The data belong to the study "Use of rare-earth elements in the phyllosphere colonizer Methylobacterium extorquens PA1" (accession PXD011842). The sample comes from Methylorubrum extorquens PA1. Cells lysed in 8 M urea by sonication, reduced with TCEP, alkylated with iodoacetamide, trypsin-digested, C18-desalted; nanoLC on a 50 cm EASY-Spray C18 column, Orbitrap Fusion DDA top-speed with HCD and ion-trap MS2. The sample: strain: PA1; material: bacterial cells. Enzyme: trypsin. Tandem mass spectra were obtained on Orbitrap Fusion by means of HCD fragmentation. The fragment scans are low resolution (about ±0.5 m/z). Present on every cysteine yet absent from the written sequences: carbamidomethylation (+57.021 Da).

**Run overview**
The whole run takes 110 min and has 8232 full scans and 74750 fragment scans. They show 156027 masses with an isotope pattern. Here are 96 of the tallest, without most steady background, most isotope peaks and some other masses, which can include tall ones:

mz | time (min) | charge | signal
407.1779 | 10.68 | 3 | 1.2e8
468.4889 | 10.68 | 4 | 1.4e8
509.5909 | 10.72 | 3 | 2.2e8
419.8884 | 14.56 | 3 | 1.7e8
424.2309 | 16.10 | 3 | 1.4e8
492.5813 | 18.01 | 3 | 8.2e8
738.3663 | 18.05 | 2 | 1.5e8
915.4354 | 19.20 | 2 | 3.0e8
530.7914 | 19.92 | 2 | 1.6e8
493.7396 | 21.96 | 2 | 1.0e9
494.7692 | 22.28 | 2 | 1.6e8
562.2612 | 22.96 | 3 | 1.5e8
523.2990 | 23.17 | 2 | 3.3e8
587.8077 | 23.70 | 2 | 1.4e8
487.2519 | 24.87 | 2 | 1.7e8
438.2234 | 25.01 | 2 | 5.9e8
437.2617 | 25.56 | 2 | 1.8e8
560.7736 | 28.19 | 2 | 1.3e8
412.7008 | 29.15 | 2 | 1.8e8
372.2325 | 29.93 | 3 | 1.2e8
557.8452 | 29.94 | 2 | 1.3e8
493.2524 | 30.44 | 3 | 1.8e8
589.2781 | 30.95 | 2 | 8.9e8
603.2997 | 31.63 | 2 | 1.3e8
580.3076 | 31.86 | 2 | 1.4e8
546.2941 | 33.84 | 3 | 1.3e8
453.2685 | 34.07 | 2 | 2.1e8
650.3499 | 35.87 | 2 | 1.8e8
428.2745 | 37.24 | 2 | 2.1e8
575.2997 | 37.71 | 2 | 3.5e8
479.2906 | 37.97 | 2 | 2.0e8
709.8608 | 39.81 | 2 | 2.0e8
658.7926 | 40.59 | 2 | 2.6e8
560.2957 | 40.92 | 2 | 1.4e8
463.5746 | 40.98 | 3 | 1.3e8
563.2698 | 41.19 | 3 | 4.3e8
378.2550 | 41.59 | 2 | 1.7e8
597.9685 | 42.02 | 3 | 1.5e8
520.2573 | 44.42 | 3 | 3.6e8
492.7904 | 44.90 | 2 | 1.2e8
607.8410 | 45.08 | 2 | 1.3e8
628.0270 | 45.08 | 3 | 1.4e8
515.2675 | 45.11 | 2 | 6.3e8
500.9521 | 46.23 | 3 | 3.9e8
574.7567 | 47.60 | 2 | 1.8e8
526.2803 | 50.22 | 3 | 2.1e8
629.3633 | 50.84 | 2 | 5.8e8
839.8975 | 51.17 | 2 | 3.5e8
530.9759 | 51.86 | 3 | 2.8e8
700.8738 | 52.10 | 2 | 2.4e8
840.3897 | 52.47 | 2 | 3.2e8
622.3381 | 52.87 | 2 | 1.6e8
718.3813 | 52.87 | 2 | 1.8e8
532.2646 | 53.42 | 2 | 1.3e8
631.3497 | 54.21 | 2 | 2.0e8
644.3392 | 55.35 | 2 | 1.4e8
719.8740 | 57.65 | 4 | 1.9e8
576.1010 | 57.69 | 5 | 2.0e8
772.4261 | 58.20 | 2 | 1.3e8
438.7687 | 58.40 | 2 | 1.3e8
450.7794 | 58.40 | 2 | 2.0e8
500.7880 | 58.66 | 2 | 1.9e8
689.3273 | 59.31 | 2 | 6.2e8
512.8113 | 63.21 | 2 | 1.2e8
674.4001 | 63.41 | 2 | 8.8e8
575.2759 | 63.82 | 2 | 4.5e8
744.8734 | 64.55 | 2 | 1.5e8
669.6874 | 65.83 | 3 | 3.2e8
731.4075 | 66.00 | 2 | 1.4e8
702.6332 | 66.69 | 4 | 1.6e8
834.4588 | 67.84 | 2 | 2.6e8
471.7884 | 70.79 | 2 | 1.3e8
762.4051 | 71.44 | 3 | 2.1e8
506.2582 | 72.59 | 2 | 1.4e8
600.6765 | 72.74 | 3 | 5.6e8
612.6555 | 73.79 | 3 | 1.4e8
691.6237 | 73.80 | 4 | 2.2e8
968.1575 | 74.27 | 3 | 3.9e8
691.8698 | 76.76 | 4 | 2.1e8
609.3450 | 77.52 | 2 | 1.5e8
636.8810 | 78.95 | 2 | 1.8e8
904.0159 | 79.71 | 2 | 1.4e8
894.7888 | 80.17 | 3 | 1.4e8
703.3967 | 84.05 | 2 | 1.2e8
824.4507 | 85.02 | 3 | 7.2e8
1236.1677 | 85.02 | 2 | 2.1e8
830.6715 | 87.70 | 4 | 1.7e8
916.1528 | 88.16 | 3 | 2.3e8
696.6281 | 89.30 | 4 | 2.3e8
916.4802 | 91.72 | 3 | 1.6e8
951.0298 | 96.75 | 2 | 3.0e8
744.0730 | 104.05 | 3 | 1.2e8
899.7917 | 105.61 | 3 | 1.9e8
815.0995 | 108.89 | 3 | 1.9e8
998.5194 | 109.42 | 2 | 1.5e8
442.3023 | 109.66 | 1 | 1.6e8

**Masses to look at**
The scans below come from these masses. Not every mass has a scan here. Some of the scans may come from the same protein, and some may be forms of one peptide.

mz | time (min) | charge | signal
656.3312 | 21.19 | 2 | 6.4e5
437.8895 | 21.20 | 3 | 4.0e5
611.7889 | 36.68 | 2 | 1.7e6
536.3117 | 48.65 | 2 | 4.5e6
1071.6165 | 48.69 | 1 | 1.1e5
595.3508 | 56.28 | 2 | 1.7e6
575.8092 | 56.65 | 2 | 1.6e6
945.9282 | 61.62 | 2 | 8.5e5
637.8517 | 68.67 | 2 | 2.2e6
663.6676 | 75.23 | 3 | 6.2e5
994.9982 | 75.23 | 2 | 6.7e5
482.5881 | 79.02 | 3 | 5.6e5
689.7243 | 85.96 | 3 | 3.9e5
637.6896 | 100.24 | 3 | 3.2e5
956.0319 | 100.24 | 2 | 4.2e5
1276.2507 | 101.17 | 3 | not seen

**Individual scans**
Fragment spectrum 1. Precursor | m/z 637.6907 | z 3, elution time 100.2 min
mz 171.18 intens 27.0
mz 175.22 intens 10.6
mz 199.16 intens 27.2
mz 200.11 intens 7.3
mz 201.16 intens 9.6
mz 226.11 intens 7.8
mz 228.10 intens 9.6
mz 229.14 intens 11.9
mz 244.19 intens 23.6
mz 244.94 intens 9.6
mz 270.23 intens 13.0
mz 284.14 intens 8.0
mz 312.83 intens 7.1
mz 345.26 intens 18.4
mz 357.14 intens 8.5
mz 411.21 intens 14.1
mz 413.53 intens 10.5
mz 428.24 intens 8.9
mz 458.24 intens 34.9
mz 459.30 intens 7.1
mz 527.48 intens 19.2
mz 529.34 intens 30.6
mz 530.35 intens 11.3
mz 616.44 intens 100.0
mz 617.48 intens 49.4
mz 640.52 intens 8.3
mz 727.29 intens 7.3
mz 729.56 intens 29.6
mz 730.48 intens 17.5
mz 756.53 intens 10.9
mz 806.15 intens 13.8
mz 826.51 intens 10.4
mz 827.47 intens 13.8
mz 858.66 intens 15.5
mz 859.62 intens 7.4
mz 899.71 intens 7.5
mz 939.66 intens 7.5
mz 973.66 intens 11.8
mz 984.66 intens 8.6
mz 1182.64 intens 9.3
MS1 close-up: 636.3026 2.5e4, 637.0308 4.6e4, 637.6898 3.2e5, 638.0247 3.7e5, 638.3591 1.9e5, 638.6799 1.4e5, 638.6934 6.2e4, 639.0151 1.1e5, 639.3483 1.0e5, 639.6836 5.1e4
Shortlist:
1) VVAEQIDALNELSALVAR	99%
From: Apolipoprotein A1/A4/E (KEC54_25680, A0AAX3WDI4, Methylorubrum extorquens)
Explained peaks:
- 171.18: a2
- 175.22: y1
- 199.16: b2
- 228.10: y2-H2O
- 229.14: y2-NH3
- 270.23: b3
- 345.26: y3
- 458.24: y4
- 459.30: y4 isotope
- 527.48: b10^2 or b5
- 529.34: y5
- 530.35: y5 isotope
- 616.44: y6
- 617.48: y6 isotope
- 640.52: b6
- 727.29: b14^2
- 729.56: y7
- 730.48: y7 isotope
- 826.51: b8
- 858.66: y8
- 859.62: y8 isotope
- 939.66: b9
- 1182.64: b11

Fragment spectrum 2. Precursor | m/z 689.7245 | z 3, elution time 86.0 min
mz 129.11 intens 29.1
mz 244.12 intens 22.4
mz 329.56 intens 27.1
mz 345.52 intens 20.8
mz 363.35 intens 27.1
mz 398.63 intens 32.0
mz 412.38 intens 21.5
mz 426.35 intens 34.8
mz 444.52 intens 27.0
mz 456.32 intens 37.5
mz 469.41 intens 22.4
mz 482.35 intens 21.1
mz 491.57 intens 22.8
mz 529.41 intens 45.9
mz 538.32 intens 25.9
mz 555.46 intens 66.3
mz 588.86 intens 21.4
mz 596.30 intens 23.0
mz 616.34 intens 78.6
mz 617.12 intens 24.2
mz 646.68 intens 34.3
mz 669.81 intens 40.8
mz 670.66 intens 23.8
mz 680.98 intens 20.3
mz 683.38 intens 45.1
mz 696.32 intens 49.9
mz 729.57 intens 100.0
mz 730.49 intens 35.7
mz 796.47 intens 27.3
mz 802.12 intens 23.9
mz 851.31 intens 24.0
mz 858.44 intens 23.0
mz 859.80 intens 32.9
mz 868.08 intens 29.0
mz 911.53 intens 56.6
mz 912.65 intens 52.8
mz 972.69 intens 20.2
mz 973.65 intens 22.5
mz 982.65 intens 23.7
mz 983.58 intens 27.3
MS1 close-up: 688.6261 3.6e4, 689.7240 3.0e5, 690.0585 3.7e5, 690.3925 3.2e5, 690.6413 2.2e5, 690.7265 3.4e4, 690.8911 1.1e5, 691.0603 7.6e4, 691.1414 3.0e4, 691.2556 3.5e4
Relative to scan 1, the neutral mass is about 156.10 Da heavier. Shared peaks include that scan's y5, y6, y7 and y8. Shifted by that mass: that scan's b3 to 426.35 (b4 here), b6 to 796.47 (b7 here), b8 to 982.65 (b9 here).
Shortlist:
1) RVVAEQIDALNELSALVAR	99%
From: Apolipoprotein A1/A4/E (KEC54_25680, A0AAX3WDI4, Methylorubrum extorquens)
Explained peaks:
- 129.11: a1
- 398.63: b7^2
- 426.35: b4
- 456.32: b8^2
- 529.41: y5
- 538.32: b5-NH3
- 555.46: b5
- 596.30: b11-H2O^2
- 616.34: y6
- 669.81: b12^2
- 683.38: b6
- 729.57: y7
- 730.49: y7 isotope
- 796.47: b7
- 858.44: y8
- 911.53: b8 or b17^2
- 972.69: y9
- 982.65: b9

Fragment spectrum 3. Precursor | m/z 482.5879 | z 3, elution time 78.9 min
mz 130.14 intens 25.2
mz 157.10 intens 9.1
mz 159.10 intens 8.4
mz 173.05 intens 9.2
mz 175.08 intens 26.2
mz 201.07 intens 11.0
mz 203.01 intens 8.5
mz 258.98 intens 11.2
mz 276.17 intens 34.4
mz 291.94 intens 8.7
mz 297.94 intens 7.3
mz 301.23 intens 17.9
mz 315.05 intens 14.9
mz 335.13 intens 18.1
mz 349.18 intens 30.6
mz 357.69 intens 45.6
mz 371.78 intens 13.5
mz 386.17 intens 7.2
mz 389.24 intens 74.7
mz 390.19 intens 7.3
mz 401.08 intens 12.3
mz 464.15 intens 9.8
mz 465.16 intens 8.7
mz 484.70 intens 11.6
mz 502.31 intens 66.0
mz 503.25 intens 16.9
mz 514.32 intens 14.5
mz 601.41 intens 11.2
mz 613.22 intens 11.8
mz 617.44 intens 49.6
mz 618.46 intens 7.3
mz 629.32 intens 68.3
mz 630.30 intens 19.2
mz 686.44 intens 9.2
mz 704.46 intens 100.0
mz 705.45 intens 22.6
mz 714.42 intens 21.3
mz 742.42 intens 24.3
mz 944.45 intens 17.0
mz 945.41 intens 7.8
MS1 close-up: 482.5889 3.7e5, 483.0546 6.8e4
Shortlist:
1) DNRGWLSDLLTR	99%
From: Apolipoprotein A1/A4/E (KEC54_25680, A0AAX3WDI4, Methylorubrum extorquens)
Explained peaks:
- 157.10: y1-H2O
- 159.10: imm. W
- 175.08: y1
- 276.17: y2
- 371.78: b6^2
- 386.17: b3
- 389.24: y3
- 390.19: y3 isotope
- 502.31: y4
- 503.25: y4 isotope
- 617.44: y5
- 618.46: y5 isotope
- 629.32: b5
- 630.30: b5 isotope
- 686.44: y6-H2O
- 704.46: y6
- 705.45: y6 isotope
- 742.42: b6
- 944.45: b8
- 945.41: b8 isotope

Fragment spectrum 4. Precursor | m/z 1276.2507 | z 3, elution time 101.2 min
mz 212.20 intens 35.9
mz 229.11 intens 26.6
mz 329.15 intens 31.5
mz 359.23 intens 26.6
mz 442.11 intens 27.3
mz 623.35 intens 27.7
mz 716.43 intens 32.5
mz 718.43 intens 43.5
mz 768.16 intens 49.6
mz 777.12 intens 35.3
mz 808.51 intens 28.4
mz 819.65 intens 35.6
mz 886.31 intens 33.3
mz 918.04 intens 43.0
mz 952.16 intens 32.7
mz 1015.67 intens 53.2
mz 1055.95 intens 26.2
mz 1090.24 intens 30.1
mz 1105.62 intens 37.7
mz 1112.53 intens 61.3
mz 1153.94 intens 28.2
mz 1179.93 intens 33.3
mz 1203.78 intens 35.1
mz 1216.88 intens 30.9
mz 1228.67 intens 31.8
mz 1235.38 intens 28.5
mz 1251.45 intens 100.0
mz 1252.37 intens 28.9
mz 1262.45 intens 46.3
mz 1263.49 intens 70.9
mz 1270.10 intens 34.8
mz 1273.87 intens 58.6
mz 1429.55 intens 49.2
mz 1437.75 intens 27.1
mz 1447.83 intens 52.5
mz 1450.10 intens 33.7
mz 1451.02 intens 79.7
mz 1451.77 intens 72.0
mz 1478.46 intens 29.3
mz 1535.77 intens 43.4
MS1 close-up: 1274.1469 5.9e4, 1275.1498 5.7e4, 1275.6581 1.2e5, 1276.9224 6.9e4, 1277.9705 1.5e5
Shortlist: unknown

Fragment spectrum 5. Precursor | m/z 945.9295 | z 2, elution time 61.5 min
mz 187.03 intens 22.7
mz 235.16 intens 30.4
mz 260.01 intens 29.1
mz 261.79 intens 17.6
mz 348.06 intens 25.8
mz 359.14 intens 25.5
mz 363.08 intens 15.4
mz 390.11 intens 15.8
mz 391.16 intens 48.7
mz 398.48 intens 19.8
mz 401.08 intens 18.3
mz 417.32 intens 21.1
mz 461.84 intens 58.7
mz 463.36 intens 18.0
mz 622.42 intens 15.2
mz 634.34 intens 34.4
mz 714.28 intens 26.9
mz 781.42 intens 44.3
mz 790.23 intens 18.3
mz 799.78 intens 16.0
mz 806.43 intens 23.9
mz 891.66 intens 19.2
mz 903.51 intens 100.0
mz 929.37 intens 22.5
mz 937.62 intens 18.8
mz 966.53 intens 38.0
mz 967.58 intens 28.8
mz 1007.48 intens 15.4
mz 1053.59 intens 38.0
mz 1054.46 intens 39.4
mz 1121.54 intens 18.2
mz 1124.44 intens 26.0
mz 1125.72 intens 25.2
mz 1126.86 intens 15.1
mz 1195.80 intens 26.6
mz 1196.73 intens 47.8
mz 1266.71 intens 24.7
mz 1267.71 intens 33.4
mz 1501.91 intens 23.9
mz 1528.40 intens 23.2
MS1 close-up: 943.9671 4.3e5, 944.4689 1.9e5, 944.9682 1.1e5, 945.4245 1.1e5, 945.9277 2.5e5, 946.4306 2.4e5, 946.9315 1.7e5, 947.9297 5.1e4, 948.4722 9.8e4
Shortlist:
1) MMQSFAAASGQFGDSVTR	99%
From: Apolipoprotein A1/A4/E (KEC54_25680, A0AAX3WDI4, Methylorubrum extorquens)
Explained peaks:
- 235.16: a2
- 363.08: a3
- 391.16: b3
- 634.34: y6
- 781.42: y7
- 966.53: y9
- 967.58: y9 isotope
- 1053.59: y10
- 1124.44: y11
- 1195.80: y12
- 1266.71: y13

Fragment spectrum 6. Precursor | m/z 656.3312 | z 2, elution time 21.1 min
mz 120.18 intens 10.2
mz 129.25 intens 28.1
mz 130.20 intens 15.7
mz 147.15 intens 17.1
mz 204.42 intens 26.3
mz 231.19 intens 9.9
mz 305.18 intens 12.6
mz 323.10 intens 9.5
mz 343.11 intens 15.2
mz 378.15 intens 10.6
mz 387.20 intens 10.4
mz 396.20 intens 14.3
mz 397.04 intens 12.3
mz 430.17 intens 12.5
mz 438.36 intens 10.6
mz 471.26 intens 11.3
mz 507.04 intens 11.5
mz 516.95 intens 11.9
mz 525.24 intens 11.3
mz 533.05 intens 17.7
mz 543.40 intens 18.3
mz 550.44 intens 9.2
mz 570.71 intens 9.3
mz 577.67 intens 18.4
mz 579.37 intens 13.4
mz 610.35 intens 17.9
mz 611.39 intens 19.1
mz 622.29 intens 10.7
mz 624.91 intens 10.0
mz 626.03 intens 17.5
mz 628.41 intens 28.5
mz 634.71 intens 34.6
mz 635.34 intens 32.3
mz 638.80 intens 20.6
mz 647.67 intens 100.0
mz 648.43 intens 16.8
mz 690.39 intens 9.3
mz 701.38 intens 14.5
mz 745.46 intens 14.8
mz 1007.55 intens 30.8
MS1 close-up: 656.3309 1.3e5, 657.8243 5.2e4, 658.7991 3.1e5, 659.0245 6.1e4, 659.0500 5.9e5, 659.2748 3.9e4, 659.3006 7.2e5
Shortlist:
1) RADAYLTSETGK	99%
From: Apolipoprotein A1/A4/E (KEC54_25680, A0AAX3WDI4, Methylorubrum extorquens)
Explained peaks:
- 129.25: a1
- 147.15: y1
- 204.42: y2
- 305.18: y3
- 343.11: b3
- 396.20: b4-H2O
- 622.29: y6
- 647.67: prec-H2O^2
- 690.39: b6
- 1007.55: b9

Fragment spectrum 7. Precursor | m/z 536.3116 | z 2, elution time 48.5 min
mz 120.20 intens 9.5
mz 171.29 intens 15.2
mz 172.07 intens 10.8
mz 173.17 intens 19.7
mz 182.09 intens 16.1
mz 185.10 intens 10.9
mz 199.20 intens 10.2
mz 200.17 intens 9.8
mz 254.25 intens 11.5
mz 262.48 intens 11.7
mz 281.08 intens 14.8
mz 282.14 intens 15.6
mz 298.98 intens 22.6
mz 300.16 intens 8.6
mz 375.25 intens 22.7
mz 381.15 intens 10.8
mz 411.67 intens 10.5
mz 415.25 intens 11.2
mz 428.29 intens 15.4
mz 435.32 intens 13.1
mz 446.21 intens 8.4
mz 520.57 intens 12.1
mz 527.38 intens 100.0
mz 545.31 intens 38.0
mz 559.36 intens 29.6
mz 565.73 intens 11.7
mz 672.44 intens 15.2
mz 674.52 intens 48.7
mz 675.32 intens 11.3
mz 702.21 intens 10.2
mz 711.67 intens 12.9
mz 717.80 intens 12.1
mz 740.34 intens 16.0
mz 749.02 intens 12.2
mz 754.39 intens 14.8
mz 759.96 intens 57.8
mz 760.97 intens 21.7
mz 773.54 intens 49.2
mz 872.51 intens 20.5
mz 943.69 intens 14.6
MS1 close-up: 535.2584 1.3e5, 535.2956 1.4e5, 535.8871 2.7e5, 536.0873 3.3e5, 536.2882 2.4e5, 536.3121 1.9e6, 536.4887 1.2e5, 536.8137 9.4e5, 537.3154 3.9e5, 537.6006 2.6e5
Shortlist:
1) QAVVEAVLSR	99%
From: Apolipoprotein A1/A4/E (KEC54_25680, A0AAX3WDI4, Methylorubrum extorquens)
Explained peaks:
- 182.09: b2-H2O
- 281.08: b3-H2O
- 282.14: b3-NH3
- 298.98: b3
- 375.25: y3
- 381.15: b4-NH3
- 545.31: y5
- 674.52: y6
- 773.54: y7
- 872.51: y8
- 943.69: y9

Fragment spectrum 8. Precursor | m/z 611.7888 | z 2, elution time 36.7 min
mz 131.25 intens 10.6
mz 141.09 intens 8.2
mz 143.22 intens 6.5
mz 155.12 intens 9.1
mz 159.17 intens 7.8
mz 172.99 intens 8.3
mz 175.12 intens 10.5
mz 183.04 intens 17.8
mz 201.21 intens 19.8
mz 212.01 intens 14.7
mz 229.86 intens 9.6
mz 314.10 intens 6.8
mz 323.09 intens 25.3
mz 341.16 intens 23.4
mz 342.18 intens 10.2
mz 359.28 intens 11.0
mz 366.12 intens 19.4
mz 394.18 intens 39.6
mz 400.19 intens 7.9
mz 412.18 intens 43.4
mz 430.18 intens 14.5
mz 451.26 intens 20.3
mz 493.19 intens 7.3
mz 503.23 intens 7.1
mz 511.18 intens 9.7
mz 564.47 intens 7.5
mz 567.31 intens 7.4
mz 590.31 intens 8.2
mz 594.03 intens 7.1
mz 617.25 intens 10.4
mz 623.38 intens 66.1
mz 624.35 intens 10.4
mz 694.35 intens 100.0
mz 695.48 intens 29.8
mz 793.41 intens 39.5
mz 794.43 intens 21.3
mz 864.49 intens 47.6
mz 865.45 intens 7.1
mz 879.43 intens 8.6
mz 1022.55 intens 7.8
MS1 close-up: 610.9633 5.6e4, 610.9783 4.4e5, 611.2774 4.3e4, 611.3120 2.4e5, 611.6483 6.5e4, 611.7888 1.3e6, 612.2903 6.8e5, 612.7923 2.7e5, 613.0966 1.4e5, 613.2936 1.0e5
Shortlist:
1) EAGTAVAGDFER	99%
From: Apolipoprotein A1/A4/E (KEC54_25680, A0AAX3WDI4, Methylorubrum extorquens)
Explained peaks:
- 172.99: a2
- 175.12: y1
- 183.04: b2-H2O
- 201.21: b2
- 341.16: b4-H2O
- 359.28: b4
- 412.18: b5-H2O
- 430.18: b5
- 451.26: y3
- 623.38: y5
- 624.35: y5 isotope
- 694.35: y6
- 695.48: y6 isotope
- 793.41: y7
- 794.43: y7 isotope
- 864.49: y8
- 865.45: y8 isotope
- 1022.55: y10

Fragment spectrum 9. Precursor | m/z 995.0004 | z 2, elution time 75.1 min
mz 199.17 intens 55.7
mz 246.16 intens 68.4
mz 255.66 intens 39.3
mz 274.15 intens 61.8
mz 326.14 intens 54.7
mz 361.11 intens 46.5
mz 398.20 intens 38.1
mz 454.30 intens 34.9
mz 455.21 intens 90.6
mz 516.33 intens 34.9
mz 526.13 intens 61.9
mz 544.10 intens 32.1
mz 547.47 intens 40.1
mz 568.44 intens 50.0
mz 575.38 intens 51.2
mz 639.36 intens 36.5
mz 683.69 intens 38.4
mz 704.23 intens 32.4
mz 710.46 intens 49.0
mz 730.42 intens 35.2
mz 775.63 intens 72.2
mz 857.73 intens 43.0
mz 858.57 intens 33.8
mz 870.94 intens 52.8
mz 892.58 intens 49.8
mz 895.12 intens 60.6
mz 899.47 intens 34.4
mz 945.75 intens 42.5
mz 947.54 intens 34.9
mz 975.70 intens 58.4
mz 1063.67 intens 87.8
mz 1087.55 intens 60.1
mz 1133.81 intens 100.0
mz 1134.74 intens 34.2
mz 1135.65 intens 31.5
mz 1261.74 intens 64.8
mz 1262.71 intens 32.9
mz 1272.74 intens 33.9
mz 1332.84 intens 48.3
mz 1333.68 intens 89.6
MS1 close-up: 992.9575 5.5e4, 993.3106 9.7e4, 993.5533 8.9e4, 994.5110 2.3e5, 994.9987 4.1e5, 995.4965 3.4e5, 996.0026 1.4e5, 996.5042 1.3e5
Shortlist:
1) EASQGALAQASSLAETLDAR	99%
From: Apolipoprotein A1/A4/E (KEC54_25680, A0AAX3WDI4, Methylorubrum extorquens)
Explained peaks:
- 246.16: y2
- 361.11: y3
- 398.20: b4-H2O
- 455.21: b5-H2O
- 575.38: y5
- 639.36: b7-H2O
- 704.23: y6
- 710.46: b8-H2O
- 775.63: y7
- 895.12: y18^2
- 975.70: y9
- 1133.81: y11
- 1134.74: y11 isotope
- 1261.74: y12
- 1262.71: y12 isotope
- 1332.84: y13

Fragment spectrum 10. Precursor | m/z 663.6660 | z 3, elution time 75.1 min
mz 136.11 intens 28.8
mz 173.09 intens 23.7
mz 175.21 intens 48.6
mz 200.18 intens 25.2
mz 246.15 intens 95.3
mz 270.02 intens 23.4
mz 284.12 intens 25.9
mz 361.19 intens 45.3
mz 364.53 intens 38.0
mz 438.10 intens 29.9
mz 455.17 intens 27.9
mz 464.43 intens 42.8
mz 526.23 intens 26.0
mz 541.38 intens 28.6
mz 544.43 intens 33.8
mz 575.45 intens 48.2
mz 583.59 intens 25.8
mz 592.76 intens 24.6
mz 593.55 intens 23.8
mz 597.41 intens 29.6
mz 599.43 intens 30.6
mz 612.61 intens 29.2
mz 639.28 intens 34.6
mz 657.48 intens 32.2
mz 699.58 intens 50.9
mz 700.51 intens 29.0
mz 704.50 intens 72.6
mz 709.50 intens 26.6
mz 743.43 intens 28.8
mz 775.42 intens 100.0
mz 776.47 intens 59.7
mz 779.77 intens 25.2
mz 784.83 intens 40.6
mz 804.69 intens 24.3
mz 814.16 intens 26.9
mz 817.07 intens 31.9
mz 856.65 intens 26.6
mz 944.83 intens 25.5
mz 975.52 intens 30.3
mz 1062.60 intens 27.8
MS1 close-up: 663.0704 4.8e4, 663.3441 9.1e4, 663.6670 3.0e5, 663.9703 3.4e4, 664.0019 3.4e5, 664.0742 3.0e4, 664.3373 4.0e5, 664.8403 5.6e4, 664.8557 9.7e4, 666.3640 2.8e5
The same neutral mass as scan 9, at another charge and at about the same time. The peaks in common include scan 9's y2, y3, y5, y6, y7 and y9.
Shortlist:
1) EASQGALAQASSLAETLDAR	99%
From: Apolipoprotein A1/A4/E (KEC54_25680, A0AAX3WDI4, Methylorubrum extorquens)
Explained peaks:
- 173.09: a2
- 175.21: y1
- 246.15: y2
- 361.19: y3
- 455.17: b5-H2O or b10-H2O^2
- 464.43: b10^2
- 526.23: b6-H2O
- 544.43: b6
- 575.45: y5
- 657.48: b7
- 704.50: y6
- 775.42: y7
- 776.47: y7 isotope
- 856.65: b9
- 975.52: y9
- 1062.60: y10

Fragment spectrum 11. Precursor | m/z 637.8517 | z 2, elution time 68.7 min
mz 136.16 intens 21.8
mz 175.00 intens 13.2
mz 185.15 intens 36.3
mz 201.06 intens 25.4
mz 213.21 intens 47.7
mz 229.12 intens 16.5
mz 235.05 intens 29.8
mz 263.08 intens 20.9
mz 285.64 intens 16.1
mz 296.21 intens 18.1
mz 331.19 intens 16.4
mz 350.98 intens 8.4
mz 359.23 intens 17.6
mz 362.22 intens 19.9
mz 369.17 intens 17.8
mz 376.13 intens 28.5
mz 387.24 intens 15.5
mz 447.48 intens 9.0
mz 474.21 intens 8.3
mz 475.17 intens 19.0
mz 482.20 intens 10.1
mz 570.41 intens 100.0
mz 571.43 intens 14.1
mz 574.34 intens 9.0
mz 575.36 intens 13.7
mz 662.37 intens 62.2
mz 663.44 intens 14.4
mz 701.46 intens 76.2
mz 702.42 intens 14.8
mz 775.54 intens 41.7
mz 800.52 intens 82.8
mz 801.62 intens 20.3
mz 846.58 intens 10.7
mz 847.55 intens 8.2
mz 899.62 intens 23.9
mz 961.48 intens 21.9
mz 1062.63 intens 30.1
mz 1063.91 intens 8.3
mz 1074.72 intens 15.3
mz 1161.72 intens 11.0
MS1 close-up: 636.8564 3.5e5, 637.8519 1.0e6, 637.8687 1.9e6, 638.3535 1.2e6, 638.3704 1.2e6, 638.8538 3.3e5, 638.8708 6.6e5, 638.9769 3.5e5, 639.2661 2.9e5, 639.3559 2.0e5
Shortlist:
1) ISLDAISTDIAR	99%
From: Apolipoprotein A1/A4/E (KEC54_25680, A0AAX3WDI4, Methylorubrum extorquens)
Explained peaks:
- 175.00: y1
- 201.06: b2
- 229.12: y2-NH3
- 296.21: b3-H2O
- 359.23: y3
- 474.21: y4
- 482.20: b5-H2O
- 575.36: y5
- 662.37: y6
- 663.44: y6 isotope
- 775.54: y7
- 846.58: y8
- 961.48: y9
- 1074.72: y10
- 1161.72: y11

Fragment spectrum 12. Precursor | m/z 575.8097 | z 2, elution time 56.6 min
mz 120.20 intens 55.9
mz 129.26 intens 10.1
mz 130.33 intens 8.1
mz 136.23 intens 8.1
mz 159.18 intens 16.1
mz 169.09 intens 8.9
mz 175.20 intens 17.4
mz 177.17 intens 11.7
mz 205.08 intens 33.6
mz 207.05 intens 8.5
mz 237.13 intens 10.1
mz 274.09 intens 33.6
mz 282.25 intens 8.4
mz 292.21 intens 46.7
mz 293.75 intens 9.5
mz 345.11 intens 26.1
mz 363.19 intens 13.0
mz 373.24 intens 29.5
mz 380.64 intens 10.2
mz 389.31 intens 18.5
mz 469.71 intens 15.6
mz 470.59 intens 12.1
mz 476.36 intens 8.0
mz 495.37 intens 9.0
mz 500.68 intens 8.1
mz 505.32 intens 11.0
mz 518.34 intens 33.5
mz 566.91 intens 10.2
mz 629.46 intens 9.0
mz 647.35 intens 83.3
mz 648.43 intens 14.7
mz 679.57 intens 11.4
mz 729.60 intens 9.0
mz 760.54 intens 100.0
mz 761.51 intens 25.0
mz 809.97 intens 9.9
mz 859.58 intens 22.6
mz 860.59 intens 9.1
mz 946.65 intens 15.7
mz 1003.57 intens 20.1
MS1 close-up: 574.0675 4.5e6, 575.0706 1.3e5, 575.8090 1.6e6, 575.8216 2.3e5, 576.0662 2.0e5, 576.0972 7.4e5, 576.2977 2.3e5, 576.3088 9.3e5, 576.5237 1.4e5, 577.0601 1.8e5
Shortlist:
1) FGSVIEETLR	99%
From: Apolipoprotein A1/A4/E (KEC54_25680, A0AAX3WDI4, Methylorubrum extorquens)
Explained peaks:
- 175.20: y1
- 177.17: a2
- 205.08: b2
- 274.09: b3-H2O
- 292.21: b3
- 363.19: a4
- 373.24: b4-H2O
- 389.31: y3
- 476.36: a5
- 518.34: y4
- 566.91: prec-H2O^2
- 647.35: y5
- 648.43: y5 isotope
- 760.54: y6
- 761.51: y6 isotope
- 859.58: y7
- 860.59: y7 isotope
- 946.65: y8
- 1003.57: y9

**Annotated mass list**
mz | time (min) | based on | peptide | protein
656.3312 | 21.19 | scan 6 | RADAYLTSETGK | Apolipoprotein A1/A4/E (A0AAX3WDI4)
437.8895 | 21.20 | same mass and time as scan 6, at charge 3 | RADAYLTSETGK | Apolipoprotein A1/A4/E (A0AAX3WDI4)
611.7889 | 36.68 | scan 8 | EAGTAVAGDFER | Apolipoprotein A1/A4/E (A0AAX3WDI4)
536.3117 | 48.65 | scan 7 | QAVVEAVLSR | Apolipoprotein A1/A4/E (A0AAX3WDI4)
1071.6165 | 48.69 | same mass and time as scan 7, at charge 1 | QAVVEAVLSR | Apolipoprotein A1/A4/E (A0AAX3WDI4)
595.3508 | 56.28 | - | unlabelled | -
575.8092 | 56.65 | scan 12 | FGSVIEETLR | Apolipoprotein A1/A4/E (A0AAX3WDI4)
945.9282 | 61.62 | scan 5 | MMQSFAAASGQFGDSVTR | Apolipoprotein A1/A4/E (A0AAX3WDI4)
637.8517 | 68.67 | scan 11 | ISLDAISTDIAR | Apolipoprotein A1/A4/E (A0AAX3WDI4)
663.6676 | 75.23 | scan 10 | EASQGALAQASSLAETLDAR | Apolipoprotein A1/A4/E (A0AAX3WDI4)
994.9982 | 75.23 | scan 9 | EASQGALAQASSLAETLDAR | Apolipoprotein A1/A4/E (A0AAX3WDI4)
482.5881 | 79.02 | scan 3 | DNRGWLSDLLTR | Apolipoprotein A1/A4/E (A0AAX3WDI4)
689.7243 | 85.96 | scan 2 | RVVAEQIDALNELSALVAR | Apolipoprotein A1/A4/E (A0AAX3WDI4)
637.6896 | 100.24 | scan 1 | VVAEQIDALNELSALVAR | Apolipoprotein A1/A4/E (A0AAX3WDI4)
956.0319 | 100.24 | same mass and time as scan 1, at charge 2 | VVAEQIDALNELSALVAR | Apolipoprotein A1/A4/E (A0AAX3WDI4)
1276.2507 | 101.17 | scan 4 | unlabelled | -

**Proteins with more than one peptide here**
- Scans 1, 2, 3, 5, 6, 7, 8, 9, 10, 11 and 12: 10 peptides of Apolipoprotein A1/A4/E (KEC54_25680, A0AAX3WDI4, Methylorubrum extorquens). These scans cover residues 2345-2364, 2401-2410, 2425-2434, 2453-2464, 2491-2508, 2547-2565, 2649-2660, 2689-2700 and 2775-2786 of its 2801 residues.